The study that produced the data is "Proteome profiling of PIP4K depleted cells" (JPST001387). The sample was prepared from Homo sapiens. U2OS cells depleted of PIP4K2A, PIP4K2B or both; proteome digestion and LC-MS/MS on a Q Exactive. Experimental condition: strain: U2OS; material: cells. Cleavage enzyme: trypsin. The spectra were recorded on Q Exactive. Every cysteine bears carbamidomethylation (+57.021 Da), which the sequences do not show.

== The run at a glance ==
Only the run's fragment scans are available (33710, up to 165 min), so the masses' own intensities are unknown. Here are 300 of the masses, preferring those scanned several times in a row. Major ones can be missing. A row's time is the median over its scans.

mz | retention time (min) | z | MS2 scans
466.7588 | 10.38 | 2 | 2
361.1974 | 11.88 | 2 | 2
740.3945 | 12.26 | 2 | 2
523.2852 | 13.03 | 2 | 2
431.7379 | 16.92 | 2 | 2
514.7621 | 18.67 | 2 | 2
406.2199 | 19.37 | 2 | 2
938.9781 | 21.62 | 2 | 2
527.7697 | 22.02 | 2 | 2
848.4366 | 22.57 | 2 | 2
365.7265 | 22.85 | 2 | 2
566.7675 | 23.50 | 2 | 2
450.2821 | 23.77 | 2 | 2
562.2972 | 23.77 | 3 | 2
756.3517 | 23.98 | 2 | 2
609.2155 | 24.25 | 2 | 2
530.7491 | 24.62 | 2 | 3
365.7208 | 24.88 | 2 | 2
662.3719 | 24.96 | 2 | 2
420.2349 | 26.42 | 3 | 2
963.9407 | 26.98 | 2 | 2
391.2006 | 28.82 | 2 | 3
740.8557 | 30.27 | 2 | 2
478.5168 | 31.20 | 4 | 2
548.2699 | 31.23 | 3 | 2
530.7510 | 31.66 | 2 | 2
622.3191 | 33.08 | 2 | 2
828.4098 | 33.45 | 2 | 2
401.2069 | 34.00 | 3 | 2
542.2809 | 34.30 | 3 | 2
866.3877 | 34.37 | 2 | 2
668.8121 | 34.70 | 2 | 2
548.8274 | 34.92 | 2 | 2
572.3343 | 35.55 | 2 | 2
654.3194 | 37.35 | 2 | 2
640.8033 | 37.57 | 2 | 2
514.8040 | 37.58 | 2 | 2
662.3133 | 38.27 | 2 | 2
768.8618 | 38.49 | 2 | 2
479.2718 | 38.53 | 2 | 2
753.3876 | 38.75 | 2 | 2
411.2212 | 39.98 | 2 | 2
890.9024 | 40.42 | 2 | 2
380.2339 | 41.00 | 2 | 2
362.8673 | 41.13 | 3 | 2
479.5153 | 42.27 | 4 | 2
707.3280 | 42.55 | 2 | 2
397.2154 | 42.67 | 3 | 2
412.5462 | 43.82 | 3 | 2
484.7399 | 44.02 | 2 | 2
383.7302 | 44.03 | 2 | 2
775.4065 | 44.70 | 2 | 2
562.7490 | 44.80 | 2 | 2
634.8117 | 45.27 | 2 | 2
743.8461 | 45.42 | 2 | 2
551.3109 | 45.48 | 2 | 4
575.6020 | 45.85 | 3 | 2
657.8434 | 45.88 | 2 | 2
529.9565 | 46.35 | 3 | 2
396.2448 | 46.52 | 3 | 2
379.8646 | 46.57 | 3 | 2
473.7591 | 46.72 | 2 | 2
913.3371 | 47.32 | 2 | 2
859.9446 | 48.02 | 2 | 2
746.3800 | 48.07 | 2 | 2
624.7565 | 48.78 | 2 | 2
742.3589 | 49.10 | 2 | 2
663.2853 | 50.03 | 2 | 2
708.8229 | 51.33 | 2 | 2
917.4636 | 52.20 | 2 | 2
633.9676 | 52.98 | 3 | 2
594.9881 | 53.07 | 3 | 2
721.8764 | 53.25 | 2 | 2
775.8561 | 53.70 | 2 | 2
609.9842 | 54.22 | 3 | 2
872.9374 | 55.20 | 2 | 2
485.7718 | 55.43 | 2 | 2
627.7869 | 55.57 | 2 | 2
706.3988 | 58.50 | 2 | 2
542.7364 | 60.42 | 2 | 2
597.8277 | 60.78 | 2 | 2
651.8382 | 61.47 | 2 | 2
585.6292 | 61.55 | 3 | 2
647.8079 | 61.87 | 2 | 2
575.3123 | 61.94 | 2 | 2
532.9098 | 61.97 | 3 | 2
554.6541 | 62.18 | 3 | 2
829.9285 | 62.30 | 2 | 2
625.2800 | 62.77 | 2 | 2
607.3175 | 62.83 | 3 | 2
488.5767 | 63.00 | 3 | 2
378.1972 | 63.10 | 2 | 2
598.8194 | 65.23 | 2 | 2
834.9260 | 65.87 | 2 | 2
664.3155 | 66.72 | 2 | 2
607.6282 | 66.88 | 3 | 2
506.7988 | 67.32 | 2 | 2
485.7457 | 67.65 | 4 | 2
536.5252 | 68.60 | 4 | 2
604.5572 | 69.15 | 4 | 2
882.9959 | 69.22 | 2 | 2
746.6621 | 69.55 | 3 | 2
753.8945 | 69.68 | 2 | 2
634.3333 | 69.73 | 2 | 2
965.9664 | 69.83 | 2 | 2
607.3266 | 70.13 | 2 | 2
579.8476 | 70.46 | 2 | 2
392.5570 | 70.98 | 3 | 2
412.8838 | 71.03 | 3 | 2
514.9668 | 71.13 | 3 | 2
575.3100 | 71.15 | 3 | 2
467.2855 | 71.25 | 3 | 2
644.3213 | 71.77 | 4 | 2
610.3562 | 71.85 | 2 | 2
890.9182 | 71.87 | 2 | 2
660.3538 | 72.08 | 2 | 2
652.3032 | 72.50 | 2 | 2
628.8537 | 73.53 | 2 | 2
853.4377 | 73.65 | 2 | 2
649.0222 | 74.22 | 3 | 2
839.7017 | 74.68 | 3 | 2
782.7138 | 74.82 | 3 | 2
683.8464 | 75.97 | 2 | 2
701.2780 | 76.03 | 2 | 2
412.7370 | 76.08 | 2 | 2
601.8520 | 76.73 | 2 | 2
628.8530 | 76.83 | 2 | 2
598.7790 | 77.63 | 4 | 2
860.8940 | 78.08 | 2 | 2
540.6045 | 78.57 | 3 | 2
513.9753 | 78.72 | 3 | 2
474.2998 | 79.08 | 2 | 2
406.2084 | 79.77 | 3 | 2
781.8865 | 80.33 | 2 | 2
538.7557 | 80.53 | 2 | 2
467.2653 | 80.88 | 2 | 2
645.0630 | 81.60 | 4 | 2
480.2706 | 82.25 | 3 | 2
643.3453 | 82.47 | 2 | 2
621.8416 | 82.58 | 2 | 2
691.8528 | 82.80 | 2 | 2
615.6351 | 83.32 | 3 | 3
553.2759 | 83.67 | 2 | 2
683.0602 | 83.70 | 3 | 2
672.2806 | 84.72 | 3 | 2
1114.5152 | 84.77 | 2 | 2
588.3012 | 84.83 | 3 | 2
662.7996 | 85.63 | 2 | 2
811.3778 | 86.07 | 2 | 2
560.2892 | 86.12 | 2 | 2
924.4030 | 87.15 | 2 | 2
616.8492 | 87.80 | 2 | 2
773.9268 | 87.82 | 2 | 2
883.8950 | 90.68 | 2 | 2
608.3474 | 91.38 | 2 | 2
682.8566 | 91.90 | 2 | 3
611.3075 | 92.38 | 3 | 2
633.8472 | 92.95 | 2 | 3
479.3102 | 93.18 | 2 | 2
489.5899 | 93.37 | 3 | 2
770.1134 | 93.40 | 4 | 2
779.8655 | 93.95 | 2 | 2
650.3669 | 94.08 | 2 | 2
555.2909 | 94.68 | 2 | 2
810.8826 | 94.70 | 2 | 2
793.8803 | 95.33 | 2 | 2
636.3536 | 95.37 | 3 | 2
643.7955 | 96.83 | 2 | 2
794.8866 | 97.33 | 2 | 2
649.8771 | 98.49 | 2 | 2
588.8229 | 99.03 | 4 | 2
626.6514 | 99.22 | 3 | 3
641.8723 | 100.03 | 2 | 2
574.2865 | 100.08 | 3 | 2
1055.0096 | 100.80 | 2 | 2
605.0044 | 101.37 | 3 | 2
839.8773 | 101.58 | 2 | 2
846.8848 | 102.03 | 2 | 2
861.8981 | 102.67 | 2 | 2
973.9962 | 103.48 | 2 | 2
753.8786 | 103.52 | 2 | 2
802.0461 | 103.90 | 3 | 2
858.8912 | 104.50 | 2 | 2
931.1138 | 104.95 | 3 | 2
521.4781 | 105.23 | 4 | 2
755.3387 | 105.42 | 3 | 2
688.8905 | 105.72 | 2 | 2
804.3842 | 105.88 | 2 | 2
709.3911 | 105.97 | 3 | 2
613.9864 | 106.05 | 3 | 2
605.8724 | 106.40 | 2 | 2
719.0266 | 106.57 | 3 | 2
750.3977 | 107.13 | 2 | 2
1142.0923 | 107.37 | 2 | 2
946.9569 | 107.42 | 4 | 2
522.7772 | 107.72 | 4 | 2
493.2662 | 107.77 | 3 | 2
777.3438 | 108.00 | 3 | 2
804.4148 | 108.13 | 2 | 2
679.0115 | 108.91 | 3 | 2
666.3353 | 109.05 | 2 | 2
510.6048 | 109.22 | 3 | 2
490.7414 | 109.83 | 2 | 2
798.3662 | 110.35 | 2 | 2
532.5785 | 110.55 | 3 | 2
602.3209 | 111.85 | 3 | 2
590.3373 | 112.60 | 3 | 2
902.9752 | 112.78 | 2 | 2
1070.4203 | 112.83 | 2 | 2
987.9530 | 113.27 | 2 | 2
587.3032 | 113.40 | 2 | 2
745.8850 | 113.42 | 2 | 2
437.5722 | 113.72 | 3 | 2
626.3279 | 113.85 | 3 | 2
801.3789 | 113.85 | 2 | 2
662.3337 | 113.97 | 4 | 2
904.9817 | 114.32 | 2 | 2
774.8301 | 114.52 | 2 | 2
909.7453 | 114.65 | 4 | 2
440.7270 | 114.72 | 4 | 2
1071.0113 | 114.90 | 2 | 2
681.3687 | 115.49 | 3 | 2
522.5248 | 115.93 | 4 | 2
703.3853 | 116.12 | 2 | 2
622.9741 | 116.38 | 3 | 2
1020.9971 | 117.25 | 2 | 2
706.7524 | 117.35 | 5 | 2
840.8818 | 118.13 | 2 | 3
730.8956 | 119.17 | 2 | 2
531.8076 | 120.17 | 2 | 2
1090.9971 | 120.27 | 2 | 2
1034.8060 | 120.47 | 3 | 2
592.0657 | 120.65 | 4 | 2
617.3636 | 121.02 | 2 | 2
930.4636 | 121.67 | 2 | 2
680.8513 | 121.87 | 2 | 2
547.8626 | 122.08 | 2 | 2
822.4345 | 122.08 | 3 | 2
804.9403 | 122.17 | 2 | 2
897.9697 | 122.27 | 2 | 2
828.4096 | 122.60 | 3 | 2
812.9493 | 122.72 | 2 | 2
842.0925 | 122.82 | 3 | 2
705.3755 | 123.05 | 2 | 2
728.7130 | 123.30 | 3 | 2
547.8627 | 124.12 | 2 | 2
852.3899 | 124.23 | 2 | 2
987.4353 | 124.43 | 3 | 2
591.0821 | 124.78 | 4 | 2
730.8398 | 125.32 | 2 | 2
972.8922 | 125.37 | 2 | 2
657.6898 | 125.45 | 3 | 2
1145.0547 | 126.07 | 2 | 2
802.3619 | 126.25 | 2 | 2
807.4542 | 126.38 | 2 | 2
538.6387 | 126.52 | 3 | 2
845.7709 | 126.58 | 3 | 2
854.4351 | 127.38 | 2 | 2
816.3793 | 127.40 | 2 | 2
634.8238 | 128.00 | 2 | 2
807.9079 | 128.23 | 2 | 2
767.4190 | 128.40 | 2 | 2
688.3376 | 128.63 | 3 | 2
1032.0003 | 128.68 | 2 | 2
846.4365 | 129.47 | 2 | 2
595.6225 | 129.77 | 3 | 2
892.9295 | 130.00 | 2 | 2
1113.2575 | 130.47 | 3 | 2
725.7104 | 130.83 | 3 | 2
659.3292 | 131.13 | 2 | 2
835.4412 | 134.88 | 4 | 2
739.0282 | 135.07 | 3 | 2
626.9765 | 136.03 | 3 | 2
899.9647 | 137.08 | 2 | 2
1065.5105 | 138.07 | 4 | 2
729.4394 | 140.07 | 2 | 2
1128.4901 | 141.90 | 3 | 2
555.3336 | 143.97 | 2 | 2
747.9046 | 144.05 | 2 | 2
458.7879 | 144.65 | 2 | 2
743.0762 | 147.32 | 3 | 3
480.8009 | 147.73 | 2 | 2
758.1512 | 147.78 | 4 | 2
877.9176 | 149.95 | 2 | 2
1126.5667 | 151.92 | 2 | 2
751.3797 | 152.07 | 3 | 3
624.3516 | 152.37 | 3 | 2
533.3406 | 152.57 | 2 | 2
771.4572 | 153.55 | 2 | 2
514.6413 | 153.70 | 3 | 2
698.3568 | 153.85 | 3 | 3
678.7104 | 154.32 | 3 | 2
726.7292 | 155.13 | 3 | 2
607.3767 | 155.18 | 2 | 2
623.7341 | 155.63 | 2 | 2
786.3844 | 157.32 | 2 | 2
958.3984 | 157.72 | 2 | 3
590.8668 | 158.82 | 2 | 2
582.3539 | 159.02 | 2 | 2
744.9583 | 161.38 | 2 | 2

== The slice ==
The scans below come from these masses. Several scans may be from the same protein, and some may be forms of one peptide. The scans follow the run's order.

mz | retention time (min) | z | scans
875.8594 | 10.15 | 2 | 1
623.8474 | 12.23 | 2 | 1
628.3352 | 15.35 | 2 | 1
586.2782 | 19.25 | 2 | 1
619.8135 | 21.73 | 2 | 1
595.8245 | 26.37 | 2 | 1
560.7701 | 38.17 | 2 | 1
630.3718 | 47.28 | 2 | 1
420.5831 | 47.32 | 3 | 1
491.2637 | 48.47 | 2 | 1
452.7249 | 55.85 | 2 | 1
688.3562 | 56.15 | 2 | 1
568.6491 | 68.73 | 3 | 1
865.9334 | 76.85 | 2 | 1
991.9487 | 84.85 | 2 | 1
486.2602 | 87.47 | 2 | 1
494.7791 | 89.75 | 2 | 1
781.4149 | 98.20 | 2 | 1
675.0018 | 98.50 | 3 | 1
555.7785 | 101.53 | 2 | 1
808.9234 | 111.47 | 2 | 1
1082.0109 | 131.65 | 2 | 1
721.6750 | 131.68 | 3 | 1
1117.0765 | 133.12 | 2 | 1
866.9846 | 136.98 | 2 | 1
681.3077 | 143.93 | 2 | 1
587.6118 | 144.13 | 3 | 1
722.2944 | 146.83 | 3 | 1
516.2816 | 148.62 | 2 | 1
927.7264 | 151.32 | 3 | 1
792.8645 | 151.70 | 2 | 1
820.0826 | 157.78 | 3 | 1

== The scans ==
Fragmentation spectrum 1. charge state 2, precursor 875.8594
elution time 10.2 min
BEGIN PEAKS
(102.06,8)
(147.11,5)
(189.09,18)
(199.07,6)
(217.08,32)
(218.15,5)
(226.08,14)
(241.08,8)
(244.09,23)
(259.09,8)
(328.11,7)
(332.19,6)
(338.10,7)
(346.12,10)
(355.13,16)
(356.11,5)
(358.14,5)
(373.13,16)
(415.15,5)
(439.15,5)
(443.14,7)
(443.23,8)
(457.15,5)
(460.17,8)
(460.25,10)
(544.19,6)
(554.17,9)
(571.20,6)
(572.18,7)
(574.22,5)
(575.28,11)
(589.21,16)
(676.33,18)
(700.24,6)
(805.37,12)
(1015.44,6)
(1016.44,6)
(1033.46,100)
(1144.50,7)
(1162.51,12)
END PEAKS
Match: SEENEEPMETDQNAK, 99%
What each peak is:
102.06 → E immonium
147.11 → y(1)
189.09 → a(2)
199.07 → b(2)-H2O
217.08 → b(2)
218.15 → y(2)
226.08 → int EN-H2O
241.08 → int EE-H2O
244.09 → int EN
259.09 → int EE
328.11 → b(3)-H2O
332.19 → y(3)
346.12 → b(3)
355.13 → int EEN-H2O
358.14 → int EPM
373.13 → int EEN
443.14 → b(4)-NH3
443.23 → y(4)-NH3
460.17 → b(4)
460.25 → y(4)
571.20 → b(5)-H2O
572.18 → b(5)-NH3
574.22 → int PMETD
575.28 → y(5)
589.21 → b(5)
676.33 → y(6)
805.37 → y(7)
1015.44 → y(9)-H2O
1016.44 → y(9)-NH3
1033.46 → y(9)
1144.50 → y(10)-H2O
1162.51 → y(10)

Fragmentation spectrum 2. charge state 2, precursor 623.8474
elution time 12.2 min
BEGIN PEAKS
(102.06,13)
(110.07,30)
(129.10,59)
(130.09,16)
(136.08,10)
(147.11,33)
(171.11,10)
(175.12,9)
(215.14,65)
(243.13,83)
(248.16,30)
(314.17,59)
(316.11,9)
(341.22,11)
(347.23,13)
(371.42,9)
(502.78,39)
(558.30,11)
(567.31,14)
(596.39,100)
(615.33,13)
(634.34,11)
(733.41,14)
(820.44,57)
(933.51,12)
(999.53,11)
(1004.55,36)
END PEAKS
Match: LEALSVKEETK, 99%
What each peak is:
102.06 → E immonium
129.10 → y(1)-H2O
130.09 → y(1)-NH3
147.11 → y(1)
215.14 → a(2)
243.13 → b(2)
248.16 → y(2)
314.17 → b(3)
502.78 → y(9) 2+
558.30 → y(10)-H2O 2+
567.31 → y(10) 2+
615.33 → precursor-NH3 2+
634.34 → y(5)
733.41 → y(6)
820.44 → y(7)
999.53 → b(9)
1004.55 → y(9)

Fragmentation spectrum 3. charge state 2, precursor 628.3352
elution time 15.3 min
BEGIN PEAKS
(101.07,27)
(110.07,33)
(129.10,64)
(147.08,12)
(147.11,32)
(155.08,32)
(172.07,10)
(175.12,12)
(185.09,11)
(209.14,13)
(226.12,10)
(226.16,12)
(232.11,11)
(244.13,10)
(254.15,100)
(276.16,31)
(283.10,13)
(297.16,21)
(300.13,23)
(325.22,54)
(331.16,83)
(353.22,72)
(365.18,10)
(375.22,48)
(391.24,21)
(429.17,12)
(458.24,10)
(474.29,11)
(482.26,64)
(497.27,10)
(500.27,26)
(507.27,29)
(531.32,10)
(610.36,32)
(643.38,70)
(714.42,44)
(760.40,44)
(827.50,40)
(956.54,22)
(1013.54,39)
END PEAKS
Match: NGQEIAPAQISK, 99%
What each peak is:
101.07 → Q immonium
129.10 → y(1)-H2O
147.11 → y(1)
172.07 → b(2)
283.10 → b(3)-NH3
297.16 → int PAQ
300.13 → b(3)
353.22 → int IAPA
429.17 → b(4)
643.38 → y(6)
714.42 → y(7)
827.50 → y(8)
956.54 → y(9)

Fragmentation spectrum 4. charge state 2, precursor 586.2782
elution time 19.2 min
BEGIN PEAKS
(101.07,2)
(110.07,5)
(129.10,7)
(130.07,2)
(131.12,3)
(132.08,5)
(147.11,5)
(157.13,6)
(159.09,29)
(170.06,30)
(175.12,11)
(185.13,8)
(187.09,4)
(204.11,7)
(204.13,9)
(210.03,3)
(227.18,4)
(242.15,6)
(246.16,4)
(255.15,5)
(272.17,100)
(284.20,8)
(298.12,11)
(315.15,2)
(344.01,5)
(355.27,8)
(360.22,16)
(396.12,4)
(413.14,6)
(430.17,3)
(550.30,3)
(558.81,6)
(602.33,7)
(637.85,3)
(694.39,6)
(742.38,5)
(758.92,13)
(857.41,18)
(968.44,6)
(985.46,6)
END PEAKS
Match: WQDIQNDPR, 99%
What each peak is:
101.07 → Q immonium
159.09 → W immonium
175.12 → y(1)
242.15 → int IQ
255.15 → y(2)-NH3
272.17 → y(2)
298.12 → b(2)-NH3
315.15 → b(2)
413.14 → b(3)-NH3
430.17 → b(3)
742.38 → y(6)
857.41 → y(7)
968.44 → y(8)-NH3
985.46 → y(8)

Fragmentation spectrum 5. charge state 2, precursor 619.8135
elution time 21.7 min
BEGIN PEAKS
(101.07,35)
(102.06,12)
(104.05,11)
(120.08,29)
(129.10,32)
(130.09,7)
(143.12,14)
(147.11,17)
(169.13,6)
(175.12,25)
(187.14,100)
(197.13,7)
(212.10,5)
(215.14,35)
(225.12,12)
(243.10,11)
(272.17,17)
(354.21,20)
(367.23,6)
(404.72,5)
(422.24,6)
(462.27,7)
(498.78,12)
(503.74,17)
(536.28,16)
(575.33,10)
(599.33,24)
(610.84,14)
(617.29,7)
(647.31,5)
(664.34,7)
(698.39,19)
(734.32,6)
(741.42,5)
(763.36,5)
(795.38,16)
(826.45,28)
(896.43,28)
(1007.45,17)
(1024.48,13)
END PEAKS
Match: TLQTMQNFQK, 99%
What each peak is:
101.07 → Q immonium
104.05 → M immonium
120.08 → F immonium
129.10 → y(1)-H2O
130.09 → y(1)-NH3
147.11 → y(1)
187.14 → a(2)
197.13 → b(2)-H2O
215.14 → b(2)
422.24 → y(3)
503.74 → y(8)-H2O 2+
536.28 → y(4)
647.31 → y(5)-NH3
664.34 → y(5)
795.38 → y(6)
896.43 → y(7)
1007.45 → y(8)-NH3
1024.48 → y(8)

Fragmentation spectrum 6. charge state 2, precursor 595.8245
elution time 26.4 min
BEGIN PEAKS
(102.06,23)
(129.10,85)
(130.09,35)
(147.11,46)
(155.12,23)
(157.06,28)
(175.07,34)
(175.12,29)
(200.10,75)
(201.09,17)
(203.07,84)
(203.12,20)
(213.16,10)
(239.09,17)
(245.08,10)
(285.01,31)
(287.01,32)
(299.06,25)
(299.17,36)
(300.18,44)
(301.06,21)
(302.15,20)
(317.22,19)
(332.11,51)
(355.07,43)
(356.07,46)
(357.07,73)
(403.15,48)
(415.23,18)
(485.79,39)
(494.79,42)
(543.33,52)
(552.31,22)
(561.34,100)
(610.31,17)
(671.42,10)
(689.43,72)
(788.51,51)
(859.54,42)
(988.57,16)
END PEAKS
Match: SDEAVKPFGLK, 99%
What each peak is:
102.06 → E immonium
129.10 → y(1)-H2O
130.09 → y(1)-NH3
147.11 → y(1)
175.07 → a(2)
201.09 → int EA
203.07 → b(2)
245.08 → int DE
302.15 → int PFG
317.22 → y(3)
332.11 → b(3)
403.15 → b(4)
415.23 → int PFGL
485.79 → y(9)-H2O 2+
494.79 → y(9) 2+
552.31 → y(10) 2+
561.34 → y(5)
689.43 → y(6)
788.51 → y(7)
859.54 → y(8)
988.57 → y(9)

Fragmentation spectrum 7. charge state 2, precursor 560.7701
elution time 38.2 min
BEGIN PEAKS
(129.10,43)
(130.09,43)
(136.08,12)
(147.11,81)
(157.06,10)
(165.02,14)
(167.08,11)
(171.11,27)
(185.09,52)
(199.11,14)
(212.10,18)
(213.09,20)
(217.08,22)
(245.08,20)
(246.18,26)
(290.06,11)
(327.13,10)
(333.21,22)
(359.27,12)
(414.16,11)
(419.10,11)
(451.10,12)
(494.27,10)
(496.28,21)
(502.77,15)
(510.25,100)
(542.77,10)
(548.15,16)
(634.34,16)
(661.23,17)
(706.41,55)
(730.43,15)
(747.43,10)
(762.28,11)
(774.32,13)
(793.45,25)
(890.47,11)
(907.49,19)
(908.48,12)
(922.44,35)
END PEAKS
Match: DEELSSALEK, 90%
What each peak is:
129.10 → y(1)-H2O
130.09 → y(1)-NH3
147.11 → y(1)
217.08 → a(2)
245.08 → b(2)
634.34 → y(6)
747.43 → y(7)
Another precursor seems to contribute: DPNSPLYSVK/2 at m/z 560.29, with b(2) 213.09, y(2) 246.18, b(3) 327.13, y(3) 333.21, b(4) 414.16, y(4) 496.28, y(6) 706.41, y(7) 793.45, y(8) 907.49

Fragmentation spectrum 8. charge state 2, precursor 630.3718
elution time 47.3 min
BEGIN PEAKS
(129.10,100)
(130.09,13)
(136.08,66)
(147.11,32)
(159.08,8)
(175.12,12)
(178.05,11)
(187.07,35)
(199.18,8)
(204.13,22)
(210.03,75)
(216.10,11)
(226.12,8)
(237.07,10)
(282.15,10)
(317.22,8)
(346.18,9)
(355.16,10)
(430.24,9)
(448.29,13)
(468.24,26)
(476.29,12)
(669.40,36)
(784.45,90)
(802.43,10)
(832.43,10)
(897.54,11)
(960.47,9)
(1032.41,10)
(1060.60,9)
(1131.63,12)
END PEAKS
Match: KAYLPQELLGK, 99%
What each peak is:
129.10 → y(1)-H2O
130.09 → y(1)-NH3
136.08 → Y immonium
147.11 → y(1)
204.13 → y(2)
226.12 → int PQ
317.22 → y(3)
346.18 → b(3)-NH3
355.16 → int PQE
448.29 → a(4)
468.24 → int LPQE
476.29 → b(4)
669.40 → y(6)-H2O
784.45 → y(7)
897.54 → y(8)
1060.60 → y(9)
1131.63 → y(10)

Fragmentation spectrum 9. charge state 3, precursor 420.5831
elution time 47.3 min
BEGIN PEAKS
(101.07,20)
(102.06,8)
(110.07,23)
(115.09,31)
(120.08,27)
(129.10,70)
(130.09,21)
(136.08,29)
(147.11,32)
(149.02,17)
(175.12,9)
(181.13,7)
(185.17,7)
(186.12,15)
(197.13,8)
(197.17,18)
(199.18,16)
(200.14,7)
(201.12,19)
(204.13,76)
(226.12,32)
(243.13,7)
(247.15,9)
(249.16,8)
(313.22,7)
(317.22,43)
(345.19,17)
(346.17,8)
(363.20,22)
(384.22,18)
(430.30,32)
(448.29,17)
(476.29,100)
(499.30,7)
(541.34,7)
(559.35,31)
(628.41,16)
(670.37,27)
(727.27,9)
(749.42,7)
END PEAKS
The same neutral mass as scan 8, at another charge and at about the same time. The peaks in common include that scan's b(4), y(1), y(2) and y(3).
Match: KAYLPQELLGK, 99%
What each peak is:
101.07 → Q immonium
102.06 → E immonium
129.10 → y(1)-H2O
130.09 → y(1)-NH3
136.08 → Y immonium
147.11 → y(1)
186.12 → y(2)-H2O
200.14 → b(2)
204.13 → y(2)
226.12 → int PQ
243.13 → int EL
317.22 → y(3)
345.19 → b(3)-H2O
346.17 → b(3)-NH3
363.20 → b(3)
384.22 → y(7)-NH3 2+
430.30 → y(4)
448.29 → a(4)
476.29 → b(4)
541.34 → y(5)-H2O
559.35 → y(5)
670.37 → y(6)-NH3

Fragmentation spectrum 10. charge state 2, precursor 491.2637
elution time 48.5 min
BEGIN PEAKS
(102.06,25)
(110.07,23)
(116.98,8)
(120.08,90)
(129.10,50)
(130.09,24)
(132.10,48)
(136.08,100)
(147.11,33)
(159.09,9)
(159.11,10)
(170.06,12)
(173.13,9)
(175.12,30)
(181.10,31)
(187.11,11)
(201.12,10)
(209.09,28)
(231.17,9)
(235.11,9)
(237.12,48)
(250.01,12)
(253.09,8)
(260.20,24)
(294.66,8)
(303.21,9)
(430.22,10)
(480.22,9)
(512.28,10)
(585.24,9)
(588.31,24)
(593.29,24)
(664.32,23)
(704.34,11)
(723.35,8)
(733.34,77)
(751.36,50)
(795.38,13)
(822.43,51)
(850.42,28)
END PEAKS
Match: RCLYASVL, 99%
What each peak is:
132.10 → y(1)
136.08 → Y immonium
231.17 → y(2)
430.22 → b(3)
593.29 → b(4)
664.32 → b(5)
733.34 → b(6)-H2O
751.36 → b(6)
822.43 → a(7)
850.42 → b(7)

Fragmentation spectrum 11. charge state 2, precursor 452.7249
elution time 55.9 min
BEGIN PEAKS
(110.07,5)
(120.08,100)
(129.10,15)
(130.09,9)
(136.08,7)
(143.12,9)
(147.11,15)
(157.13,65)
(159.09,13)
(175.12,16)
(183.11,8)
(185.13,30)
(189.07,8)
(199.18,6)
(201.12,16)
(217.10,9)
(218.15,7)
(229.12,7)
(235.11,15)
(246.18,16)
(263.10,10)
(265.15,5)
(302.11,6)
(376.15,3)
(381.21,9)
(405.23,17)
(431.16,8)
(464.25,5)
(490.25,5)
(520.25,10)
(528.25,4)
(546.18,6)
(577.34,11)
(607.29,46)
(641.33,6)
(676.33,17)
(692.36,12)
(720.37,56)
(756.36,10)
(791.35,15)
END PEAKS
Match: LDWEDVK, 99%
What each peak is:
129.10 → y(1)-H2O
130.09 → y(1)-NH3
147.11 → y(1)
159.09 → W immonium
201.12 → a(2)
229.12 → b(2)
246.18 → y(2)
490.25 → y(4)
676.33 → y(5)
791.35 → y(6)

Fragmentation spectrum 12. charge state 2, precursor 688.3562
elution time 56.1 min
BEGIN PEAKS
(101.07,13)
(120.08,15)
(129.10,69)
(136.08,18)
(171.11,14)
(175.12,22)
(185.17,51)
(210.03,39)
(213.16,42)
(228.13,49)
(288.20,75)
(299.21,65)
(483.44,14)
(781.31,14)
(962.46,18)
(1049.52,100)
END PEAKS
Match: LGGVSSTEELDIR, 99%
What each peak is:
171.11 → b(2)
175.12 → y(1)
228.13 → b(3)
288.20 → y(2)
1049.52 → y(9)

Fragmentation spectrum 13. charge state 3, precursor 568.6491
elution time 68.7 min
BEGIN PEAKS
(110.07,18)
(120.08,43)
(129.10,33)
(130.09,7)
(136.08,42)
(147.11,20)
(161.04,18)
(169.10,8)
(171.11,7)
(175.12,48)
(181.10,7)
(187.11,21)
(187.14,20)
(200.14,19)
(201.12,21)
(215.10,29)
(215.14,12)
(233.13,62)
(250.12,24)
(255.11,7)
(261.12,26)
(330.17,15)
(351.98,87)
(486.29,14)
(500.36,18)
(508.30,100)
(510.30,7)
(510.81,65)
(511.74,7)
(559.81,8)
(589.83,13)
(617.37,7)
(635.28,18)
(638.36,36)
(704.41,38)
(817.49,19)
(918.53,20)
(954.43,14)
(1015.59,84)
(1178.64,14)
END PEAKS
Match: VDLTPYPTISSINKR, 99%
What each peak is:
136.08 → Y immonium
175.12 → y(1)
187.11 → a(2)
187.14 → int LT-CO
201.12 → int IS
215.10 → b(2)
215.14 → int LT
233.13 → int PY-CO
261.12 → int PY
508.30 → y(9) 2+
589.83 → y(10) 2+
617.37 → y(5)
638.36 → y(11) 2+
704.41 → y(6)
817.49 → y(7)
918.53 → y(8)
1015.59 → y(9)
1178.64 → y(10)

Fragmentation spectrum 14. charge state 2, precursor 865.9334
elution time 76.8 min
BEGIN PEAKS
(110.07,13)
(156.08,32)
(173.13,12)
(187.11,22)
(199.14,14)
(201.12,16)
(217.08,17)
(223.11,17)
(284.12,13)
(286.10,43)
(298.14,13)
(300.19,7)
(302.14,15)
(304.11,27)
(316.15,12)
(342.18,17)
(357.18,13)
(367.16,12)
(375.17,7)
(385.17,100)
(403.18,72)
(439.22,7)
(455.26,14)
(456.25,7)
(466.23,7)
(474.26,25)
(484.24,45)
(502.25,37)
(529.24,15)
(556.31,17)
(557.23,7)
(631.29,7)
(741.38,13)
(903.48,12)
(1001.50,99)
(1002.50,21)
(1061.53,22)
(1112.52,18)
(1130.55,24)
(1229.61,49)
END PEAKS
Match: VSDTVVEPYNATLSVH, 99%
What each peak is:
110.07 → H immonium
156.08 → y(1)
173.13 → int TV-CO
187.11 → b(2)
199.14 → int VV
201.12 → int TV
217.08 → int DT
284.12 → b(3)-H2O
286.10 → int SDT-H2O
298.14 → int DTV-H2O
300.19 → int TVV
302.14 → b(3)
304.11 → int SDT
316.15 → int DTV
342.18 → y(3)
385.17 → b(4)-H2O
403.18 → b(4)
455.26 → y(4)
474.26 → a(5)
484.24 → b(5)-H2O
502.25 → b(5)
556.31 → y(5)
1001.50 → y(9)
1130.55 → y(10)
1229.61 → y(11)

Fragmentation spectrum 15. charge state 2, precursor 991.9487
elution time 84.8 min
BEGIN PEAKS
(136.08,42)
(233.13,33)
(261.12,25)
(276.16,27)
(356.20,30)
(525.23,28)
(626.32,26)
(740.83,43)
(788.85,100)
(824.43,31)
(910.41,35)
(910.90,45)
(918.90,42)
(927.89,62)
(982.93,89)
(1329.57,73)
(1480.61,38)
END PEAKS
Match: unassigned

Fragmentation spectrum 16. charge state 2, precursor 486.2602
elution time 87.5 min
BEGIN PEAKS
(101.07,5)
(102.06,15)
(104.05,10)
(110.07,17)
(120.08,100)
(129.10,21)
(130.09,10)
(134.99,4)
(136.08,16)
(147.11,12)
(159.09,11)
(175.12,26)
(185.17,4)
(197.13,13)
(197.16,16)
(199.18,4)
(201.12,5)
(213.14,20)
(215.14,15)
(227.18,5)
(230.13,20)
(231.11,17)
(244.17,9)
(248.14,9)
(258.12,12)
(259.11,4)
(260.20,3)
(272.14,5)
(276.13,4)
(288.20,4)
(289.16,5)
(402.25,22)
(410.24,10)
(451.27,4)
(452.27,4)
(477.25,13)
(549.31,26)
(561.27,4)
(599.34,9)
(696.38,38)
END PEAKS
Match: QFFFINR, 99%
What each peak is:
101.07 → a(1)
120.08 → F immonium
175.12 → y(1)
248.14 → a(2)
258.12 → b(2)-H2O
259.11 → b(2)-NH3
272.14 → y(2)-NH3
276.13 → b(2)
289.16 → y(2)
402.25 → y(3)
477.25 → precursor-H2O 2+
549.31 → y(4)
696.38 → y(5)

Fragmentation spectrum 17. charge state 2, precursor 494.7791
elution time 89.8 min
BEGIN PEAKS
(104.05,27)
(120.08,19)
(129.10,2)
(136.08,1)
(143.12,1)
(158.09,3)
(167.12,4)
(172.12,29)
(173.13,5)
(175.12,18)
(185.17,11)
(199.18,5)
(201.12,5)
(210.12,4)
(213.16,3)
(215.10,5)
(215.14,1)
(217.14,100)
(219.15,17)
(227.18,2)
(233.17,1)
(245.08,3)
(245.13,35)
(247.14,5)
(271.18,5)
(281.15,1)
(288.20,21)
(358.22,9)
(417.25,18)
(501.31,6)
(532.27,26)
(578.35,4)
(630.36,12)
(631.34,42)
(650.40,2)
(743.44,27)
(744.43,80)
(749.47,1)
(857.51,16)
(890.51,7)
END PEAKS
Match: MLLVDELR, 99%
What each peak is:
104.05 → M immonium
158.09 → y(1)-NH3
175.12 → y(1)
185.17 → int LV-CO
199.18 → int LL-CO
213.16 → int LV
215.10 → int VD
217.14 → a(2)
227.18 → int LL
245.08 → int DE
245.13 → b(2)
271.18 → y(2)-NH3
288.20 → y(2)
358.22 → b(3)
417.25 → y(3)
532.27 → y(4)
631.34 → y(5)
744.43 → y(6)
857.51 → y(7)
Another precursor seems to contribute: VFLENVIR/2 at m/z 495.29, with b(2) 247.14, y(4) 501.31, y(5) 630.36, y(6) 743.44, y(7) 890.51

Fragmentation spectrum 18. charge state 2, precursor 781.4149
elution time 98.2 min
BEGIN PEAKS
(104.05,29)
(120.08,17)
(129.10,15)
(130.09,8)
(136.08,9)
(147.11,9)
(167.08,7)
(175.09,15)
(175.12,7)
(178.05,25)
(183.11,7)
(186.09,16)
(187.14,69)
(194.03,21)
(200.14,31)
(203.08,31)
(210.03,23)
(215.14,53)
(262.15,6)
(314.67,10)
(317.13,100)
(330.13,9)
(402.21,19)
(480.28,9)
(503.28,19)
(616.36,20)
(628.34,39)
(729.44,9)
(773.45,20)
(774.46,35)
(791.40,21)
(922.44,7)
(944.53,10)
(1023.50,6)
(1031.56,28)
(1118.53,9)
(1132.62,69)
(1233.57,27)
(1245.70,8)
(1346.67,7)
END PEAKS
Match: MANITSSQILDQLK, 99%
What each peak is:
104.05 → M immonium
129.10 → y(1)-H2O
130.09 → y(1)-NH3
147.11 → y(1)
175.09 → a(2)
186.09 → int AN
187.14 → int IT-CO
203.08 → b(2)
215.14 → int IT
317.13 → b(3)
503.28 → y(4)
616.36 → y(5)
729.44 → y(6)
944.53 → y(8)
1031.56 → y(9)
1132.62 → y(10)
1245.70 → y(11)

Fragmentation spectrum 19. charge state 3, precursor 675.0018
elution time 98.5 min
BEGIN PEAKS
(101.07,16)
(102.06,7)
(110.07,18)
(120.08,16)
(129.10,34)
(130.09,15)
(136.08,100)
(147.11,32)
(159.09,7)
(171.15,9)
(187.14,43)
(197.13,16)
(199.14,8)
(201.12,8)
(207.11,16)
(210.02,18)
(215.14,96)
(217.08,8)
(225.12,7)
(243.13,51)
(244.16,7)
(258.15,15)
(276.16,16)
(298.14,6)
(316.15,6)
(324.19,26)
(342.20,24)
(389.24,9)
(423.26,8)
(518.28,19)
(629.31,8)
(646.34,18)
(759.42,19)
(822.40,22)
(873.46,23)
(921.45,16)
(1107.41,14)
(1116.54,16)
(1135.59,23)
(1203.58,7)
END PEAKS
Match: EIVVTDYSDQNLQELEK, 99%
What each peak is:
101.07 → Q immonium
102.06 → a(1)
129.10 → y(1)-H2O
130.09 → y(1)-NH3
136.08 → Y immonium
147.11 → y(1)
171.15 → int VV-CO
199.14 → int VV
201.12 → int VT
215.14 → a(2)
217.08 → int TD
225.12 → b(2)-H2O
243.13 → b(2)
258.15 → y(2)-H2O
276.16 → y(2)
298.14 → int VTD-H2O
316.15 → int VTD
324.19 → b(3)-H2O
342.20 → b(3)
389.24 → y(3)
423.26 → b(4)-H2O
518.28 → y(4)
629.31 → y(5)-NH3
646.34 → y(5)
759.42 → y(6)
873.46 → y(7)
1116.54 → y(9)
1203.58 → y(10)

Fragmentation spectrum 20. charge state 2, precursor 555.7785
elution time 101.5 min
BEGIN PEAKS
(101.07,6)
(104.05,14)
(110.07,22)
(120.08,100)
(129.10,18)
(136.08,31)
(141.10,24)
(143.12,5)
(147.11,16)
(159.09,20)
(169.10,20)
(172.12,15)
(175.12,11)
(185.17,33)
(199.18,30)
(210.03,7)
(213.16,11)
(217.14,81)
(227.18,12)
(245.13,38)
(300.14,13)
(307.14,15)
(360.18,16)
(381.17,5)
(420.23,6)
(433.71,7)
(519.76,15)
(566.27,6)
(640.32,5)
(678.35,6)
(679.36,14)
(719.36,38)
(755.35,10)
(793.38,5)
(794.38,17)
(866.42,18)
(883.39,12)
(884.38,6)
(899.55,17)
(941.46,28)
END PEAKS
Match: MLFPAMLCK, 99%
What each peak is:
104.05 → M immonium
120.08 → F immonium
129.10 → y(1)-H2O
141.10 → int PA-CO
147.11 → y(1)
169.10 → int PA
217.14 → a(2)
245.13 → b(2)
300.14 → int PAM
307.14 → y(2)
360.18 → y(6) 2+
420.23 → y(3)
719.36 → y(6)
866.42 → y(7)

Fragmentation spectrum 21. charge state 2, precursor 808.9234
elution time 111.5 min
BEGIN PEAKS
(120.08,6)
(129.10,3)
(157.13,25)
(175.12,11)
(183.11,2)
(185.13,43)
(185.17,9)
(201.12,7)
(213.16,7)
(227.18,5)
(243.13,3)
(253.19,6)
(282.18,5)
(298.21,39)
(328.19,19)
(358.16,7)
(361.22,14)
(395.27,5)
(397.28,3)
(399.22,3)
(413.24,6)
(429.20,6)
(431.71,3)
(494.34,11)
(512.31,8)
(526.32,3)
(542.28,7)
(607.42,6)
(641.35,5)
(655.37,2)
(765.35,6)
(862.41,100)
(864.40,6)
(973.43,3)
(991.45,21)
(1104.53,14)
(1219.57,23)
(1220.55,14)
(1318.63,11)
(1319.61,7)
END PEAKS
Match: unidentified

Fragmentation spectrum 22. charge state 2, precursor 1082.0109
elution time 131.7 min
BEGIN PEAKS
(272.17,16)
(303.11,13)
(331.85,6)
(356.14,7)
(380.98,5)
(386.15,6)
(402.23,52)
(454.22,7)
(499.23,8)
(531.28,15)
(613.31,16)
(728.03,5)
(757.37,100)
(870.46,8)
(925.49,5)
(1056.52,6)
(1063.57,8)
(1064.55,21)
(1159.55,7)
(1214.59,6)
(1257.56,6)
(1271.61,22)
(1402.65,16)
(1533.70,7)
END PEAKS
Match: NGMTLLMMGSADALPEEPSAK, 99%
What each peak is:
303.11 → b(3)
356.14 → int PEE
386.15 → b(4)-H2O
402.23 → y(4)
499.23 → b(5)-H2O
531.28 → y(5)
613.31 → b(6)-NH3
757.37 → y(7)
870.46 → y(8)
1056.52 → y(10)
1214.59 → y(12)
1271.61 → y(13)
1402.65 → y(14)
1533.70 → y(15)

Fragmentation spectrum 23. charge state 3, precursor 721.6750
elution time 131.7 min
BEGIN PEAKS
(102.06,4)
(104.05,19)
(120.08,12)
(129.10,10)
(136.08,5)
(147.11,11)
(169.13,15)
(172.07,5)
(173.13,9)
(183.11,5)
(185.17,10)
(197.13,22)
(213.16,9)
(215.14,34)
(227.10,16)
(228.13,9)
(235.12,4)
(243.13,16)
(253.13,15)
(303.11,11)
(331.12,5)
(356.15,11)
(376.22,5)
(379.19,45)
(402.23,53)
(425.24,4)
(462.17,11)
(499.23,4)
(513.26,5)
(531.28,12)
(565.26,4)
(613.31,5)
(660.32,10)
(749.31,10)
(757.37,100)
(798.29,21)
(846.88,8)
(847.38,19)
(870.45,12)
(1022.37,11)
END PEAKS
Same neutral mass as scan 22, in a different charge state and at about the same time. Recurring here: scan 22's b(3), y(4), y(5), y(7) and y(8).
Match: NGMTLLMMGSADALPEEPSAK, 90%
What each peak is:
102.06 → E immonium
104.05 → M immonium
129.10 → y(1)-H2O
147.11 → y(1)
172.07 → b(2)
197.13 → int TL-H2O
215.14 → int TL
227.10 → int PE
303.11 → b(3)
331.12 → int GSAD
356.15 → int PEE
379.19 → y(7) 2+
402.23 → y(4)
499.23 → b(5)-H2O
513.26 → y(5)-H2O
531.28 → y(5)
613.31 → b(6)-NH3
660.32 → y(6)
757.37 → y(7)
870.45 → y(8)

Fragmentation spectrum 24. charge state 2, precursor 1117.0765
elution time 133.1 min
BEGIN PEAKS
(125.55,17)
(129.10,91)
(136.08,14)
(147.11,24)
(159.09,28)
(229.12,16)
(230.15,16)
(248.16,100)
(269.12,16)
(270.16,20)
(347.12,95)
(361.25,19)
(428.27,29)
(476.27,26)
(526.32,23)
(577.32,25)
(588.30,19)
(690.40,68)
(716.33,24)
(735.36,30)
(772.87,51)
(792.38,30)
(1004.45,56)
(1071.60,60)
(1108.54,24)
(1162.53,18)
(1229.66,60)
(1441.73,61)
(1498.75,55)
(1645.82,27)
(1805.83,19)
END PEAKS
Match: KIWCFGPDGTGPNILTDITK, 90%
What each peak is:
129.10 → y(1)-H2O
147.11 → y(1)
159.09 → W immonium
229.12 → int DI
230.15 → y(2)-H2O
248.16 → y(2)
269.12 → int GPN
347.12 → int WC
361.25 → y(3)
428.27 → b(3)
476.27 → y(4)
577.32 → y(5)
588.30 → b(4)
690.40 → y(6)
735.36 → b(5)
792.38 → b(6)
1004.45 → b(8)
1071.60 → y(10)
1108.54 → precursor-NH3 2+
1162.53 → b(10)
1229.66 → y(12)
1441.73 → y(14)
1498.75 → y(15)
1645.82 → y(16)

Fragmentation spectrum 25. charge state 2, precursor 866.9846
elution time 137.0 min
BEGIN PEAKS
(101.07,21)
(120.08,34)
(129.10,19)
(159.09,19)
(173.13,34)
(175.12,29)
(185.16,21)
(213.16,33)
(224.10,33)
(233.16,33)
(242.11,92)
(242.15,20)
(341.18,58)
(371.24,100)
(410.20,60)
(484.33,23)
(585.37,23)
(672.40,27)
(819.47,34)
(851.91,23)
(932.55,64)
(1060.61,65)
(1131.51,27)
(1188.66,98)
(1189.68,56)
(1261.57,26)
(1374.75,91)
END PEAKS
Match: GTTVSVQQLFSTLPVR, 99%
What each peak is:
101.07 → Q immonium
120.08 → F immonium
175.12 → y(1)
242.11 → b(3)-H2O
242.15 → int QL
341.18 → b(4)-H2O
371.24 → y(3)
484.33 → y(4)
585.37 → y(5)
672.40 → y(6)
819.47 → y(7)
932.55 → y(8)
1060.61 → y(9)
1188.66 → y(10)
1374.75 → y(12)

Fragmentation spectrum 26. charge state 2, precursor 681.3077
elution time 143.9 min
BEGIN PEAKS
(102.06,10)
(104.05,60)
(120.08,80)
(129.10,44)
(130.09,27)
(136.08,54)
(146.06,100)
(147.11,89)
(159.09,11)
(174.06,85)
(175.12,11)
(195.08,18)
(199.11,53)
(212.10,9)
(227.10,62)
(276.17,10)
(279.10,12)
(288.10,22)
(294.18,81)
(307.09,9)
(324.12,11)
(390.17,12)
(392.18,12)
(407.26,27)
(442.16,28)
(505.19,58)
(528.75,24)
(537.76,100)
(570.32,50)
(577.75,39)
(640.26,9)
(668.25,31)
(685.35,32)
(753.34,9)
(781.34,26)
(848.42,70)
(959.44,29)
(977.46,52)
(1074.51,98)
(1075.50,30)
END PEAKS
Match: (+42.01)-MNPEYDYLFK, 99%
What each peak is:
102.06 → E immonium
104.05 → M immonium
120.08 → F immonium
129.10 → y(1)-H2O
130.09 → y(1)-NH3
136.08 → Y immonium
146.06 → a(1)
147.11 → y(1)
174.06 → b(1)
199.11 → int PE-CO
212.10 → int NP
227.10 → int PE
276.17 → y(2)-H2O
279.10 → int YD
288.10 → b(2)
294.18 → y(2)
390.17 → int PEY
392.18 → int DYL
407.26 → y(3)
442.16 → int YDY
505.19 → int PEYD
528.75 → y(8)-H2O 2+
537.76 → y(8) 2+
570.32 → y(4)
668.25 → int PEYDY
685.35 → y(5)
781.34 → int PEYDYL
848.42 → y(6)
977.46 → y(7)
1074.51 → y(8)

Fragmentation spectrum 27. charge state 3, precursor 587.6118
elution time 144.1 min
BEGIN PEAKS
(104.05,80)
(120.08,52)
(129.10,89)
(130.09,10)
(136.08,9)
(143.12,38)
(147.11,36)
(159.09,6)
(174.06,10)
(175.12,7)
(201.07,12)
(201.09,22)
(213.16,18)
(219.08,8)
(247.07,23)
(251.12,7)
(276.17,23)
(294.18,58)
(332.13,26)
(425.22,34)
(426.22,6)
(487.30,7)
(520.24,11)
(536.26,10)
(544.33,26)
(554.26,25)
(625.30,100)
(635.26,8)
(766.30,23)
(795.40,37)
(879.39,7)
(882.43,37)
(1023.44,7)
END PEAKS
Match: MDFKEDLSGIAEMFK, 99%
What each peak is:
104.05 → M immonium
120.08 → F immonium
129.10 → y(1)-H2O
130.09 → y(1)-NH3
147.11 → y(1)
201.09 → int AE
219.08 → a(2)
247.07 → b(2)
276.17 → y(2)-H2O
294.18 → y(2)
332.13 → int AEM
425.22 → y(3)
520.24 → int DFKE
536.26 → y(4)-H2O
554.26 → y(4)
625.30 → y(5)
766.30 → b(6)
795.40 → y(7)
879.39 → b(7)
882.43 → y(8)
1023.44 → b(9)

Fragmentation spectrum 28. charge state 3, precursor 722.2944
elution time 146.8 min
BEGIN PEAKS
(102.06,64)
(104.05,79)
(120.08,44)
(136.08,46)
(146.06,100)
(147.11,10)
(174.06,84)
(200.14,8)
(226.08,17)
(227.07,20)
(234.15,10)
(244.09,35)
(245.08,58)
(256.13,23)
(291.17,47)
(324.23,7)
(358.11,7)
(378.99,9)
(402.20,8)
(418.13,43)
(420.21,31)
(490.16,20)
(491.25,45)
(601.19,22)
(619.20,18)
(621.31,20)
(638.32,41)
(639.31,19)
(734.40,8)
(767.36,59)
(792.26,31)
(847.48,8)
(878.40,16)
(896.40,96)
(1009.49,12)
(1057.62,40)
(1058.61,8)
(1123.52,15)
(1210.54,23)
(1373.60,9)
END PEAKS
Match: (+42.01)-MEDMNEYSNIEEFAEGSK, 99%
What each peak is:
102.06 → E immonium
104.05 → M immonium
120.08 → F immonium
136.08 → Y immonium
146.06 → a(1)
147.11 → y(1)
174.06 → b(1)
226.08 → int NE-H2O
227.07 → int ED-H2O
234.15 → y(2)
244.09 → int NE
245.08 → int ED
291.17 → y(3)
402.20 → y(4)-H2O
418.13 → b(3)
420.21 → y(4)
490.16 → int EDMN
491.25 → y(5)
638.32 → y(6)
767.36 → y(7)
792.26 → b(6)
878.40 → y(8)-H2O
896.40 → y(8)
1009.49 → y(9)
1123.52 → y(10)
1210.54 → y(11)

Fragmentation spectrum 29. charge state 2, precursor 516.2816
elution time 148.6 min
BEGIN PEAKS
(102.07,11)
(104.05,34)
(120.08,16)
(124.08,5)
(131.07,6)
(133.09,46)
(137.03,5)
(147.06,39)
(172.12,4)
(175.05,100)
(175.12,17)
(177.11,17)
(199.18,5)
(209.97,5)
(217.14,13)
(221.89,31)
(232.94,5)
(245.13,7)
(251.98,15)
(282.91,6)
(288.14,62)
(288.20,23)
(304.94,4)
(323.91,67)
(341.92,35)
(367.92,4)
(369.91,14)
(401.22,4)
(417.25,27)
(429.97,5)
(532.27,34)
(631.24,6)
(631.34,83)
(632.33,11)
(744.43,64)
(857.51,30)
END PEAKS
Against scan 17, this peptide measures about 43.00 Da heavier. The peaks in common include scan 17's y(1), y(2), y(3), y(4), y(5), y(6) and y(7). Shifted by that mass: that scan's b(2) to 288.14, b(3) to 401.22.
Match: (+43.01)-MLLVDELR, 90%
What each peak is:
104.05 → M immonium
147.06 → a(1)
175.05 → b(1)
175.12 → y(1)
288.14 → b(2)
288.20 → y(2)
401.22 → b(3)
417.25 → y(3)
532.27 → y(4)
631.34 → y(5)
744.43 → y(6)
857.51 → y(7)

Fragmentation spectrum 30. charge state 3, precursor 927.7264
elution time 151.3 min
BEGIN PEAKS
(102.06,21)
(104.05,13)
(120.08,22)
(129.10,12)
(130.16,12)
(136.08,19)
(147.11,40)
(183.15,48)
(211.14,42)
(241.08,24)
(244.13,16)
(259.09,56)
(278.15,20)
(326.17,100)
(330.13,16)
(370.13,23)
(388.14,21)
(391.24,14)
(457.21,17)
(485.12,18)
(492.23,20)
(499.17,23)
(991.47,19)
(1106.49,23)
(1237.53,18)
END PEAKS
Match: EEEEEEEALPLDMMDEDDLQLMK, 90%
What each peak is:
102.06 → a(1)
104.05 → M immonium
129.10 → y(1)-H2O
147.11 → y(1)
183.15 → int LP-CO
211.14 → int LP
241.08 → b(2)-H2O
259.09 → b(2)
278.15 → y(2)
326.17 → int PLD
330.13 → int EEA
370.13 → b(3)-H2O
388.14 → b(3)
391.24 → y(3)
499.17 → b(4)-H2O
991.47 → y(8)

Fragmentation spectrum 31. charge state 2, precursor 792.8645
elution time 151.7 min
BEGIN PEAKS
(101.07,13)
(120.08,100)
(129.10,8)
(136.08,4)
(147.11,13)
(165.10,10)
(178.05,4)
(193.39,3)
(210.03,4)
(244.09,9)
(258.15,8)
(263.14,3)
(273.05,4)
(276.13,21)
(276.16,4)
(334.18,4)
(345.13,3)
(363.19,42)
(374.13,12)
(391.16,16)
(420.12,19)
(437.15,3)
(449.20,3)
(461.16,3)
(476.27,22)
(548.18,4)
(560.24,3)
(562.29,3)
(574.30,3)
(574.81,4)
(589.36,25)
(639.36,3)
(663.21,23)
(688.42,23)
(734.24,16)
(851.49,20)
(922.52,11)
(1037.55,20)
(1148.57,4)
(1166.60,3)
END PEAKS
Match: CEFQ(-17.03)DAYVLLSEK, 70% / other, 30%
What each peak is:
120.08 → F immonium
129.10 → y(1)-H2O
136.08 → Y immonium
147.11 → y(1)
258.15 → y(2)-H2O
263.14 → int YV
276.16 → y(2)
334.18 → int AYV
363.19 → y(3)
374.13 → int FQ(-17.03)D
437.15 → b(3)
449.20 → int DAYV
461.16 → int Q(-17.03)DAY
476.27 → y(4)
548.18 → b(4)
589.36 → y(5)
663.21 → b(5)
688.42 → y(6)
734.24 → b(6)
851.49 → y(7)
922.52 → y(8)
1037.55 → y(9)
1148.57 → y(10)

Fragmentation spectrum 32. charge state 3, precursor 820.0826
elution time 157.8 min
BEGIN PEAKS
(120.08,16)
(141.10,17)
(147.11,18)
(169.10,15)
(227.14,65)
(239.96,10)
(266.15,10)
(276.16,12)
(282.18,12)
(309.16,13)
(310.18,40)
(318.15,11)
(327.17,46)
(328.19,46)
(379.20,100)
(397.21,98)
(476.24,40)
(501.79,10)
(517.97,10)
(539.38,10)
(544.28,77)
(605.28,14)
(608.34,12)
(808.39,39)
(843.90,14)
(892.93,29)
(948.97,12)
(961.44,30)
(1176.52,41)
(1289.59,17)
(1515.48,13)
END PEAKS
Match: (+42.01)-ALTSFLPAPTQLSQDQLEAEEK, 99%
What each peak is:
120.08 → F immonium
141.10 → int PA-CO
147.11 → y(1)
169.10 → int PA
227.14 → b(2)
266.15 → int PAP
276.16 → y(2)
282.18 → int LPA
309.16 → int PTQ-H2O
310.18 → b(3)-H2O
327.17 → int PTQ
328.19 → b(3)
397.21 → b(4)-H2O
476.24 → y(4)
544.28 → b(5)-H2O
605.28 → y(5)
808.39 → y(14) 2+
843.90 → y(15) 2+
948.97 → y(17) 2+
961.44 → y(8)
1176.52 → y(10)

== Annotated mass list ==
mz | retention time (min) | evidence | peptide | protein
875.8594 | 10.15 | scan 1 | SEENEEPMETDQNAK | HSPA4
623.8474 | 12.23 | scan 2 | LEALSVKEETK | RANBP1
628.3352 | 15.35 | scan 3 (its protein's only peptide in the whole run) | NGQEIAPAQISK | MAP4 (rests on one peptide)
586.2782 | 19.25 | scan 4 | WQDIQNDPR | CHD4 (or a close relative)
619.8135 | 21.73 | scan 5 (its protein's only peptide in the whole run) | TLQTMQNFQK | CHMP2B (rests on one peptide)
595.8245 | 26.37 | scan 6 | SDEAVKPFGLK | FASN
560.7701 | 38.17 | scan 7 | DEELSSALEK | TSG101
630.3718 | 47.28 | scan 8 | KAYLPQELLGK | DAP3
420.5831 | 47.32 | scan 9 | KAYLPQELLGK | DAP3
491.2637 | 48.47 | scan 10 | RCLYASVL | EEF2
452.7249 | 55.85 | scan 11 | LDWEDVK | MRPS5
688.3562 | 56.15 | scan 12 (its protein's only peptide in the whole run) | LGGVSSTEELDIR | RNF20 (rests on one peptide)
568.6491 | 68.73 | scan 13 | VDLTPYPTISSINKR | GSTZ1
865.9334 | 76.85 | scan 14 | VSDTVVEPYNATLSVH | TUBB (or a close relative)
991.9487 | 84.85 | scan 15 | unknown | -
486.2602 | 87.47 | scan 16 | QFFFINR | PMS2
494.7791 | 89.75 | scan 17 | MLLVDELR | ARF4
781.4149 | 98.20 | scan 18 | MANITSSQILDQLK | UBAP2
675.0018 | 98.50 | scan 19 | EIVVTDYSDQNLQELEK | NNMT
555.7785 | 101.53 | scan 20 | MLFPAMLCK | APEH
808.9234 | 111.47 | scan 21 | unknown | -
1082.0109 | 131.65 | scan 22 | NGMTLLMMGSADALPEEPSAK | USP14
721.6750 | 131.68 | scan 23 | NGMTLLMMGSADALPEEPSAK | USP14
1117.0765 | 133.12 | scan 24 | KIWCFGPDGTGPNILTDITK | EEF2
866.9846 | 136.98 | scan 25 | GTTVSVQQLFSTLPVR | PMS2
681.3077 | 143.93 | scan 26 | (+42.01)-MNPEYDYLFK | RAB1A (or a close relative)
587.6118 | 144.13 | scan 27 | MDFKEDLSGIAEMFK | MKI67
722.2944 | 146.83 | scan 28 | (+42.01)-MEDMNEYSNIEEFAEGSK | HNRNPDL
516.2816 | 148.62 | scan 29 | (+43.01)-MLLVDELR | ARF4
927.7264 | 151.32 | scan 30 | EEEEEEEALPLDMMDEDDLQLMK | NOC3L
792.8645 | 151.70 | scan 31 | CEFQ(-17.03)DAYVLLSEK (uncertain) | HSPD1, if the peptide is right
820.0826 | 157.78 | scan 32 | (+42.01)-ALTSFLPAPTQLSQDQLEAEEK | SNW1

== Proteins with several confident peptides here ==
- Scans 10 and 24: 2 peptides of Elongation factor 2 (EEF2, P13639). These scans cover residues 648-667 and 727-734 of its 858 residues.
- Scans 16 and 25: 2 peptides of Mismatch repair endonuclease PMS2 (PMS2, P54278). These scans cover residues 154-169 and 288-294 of its 862 residues.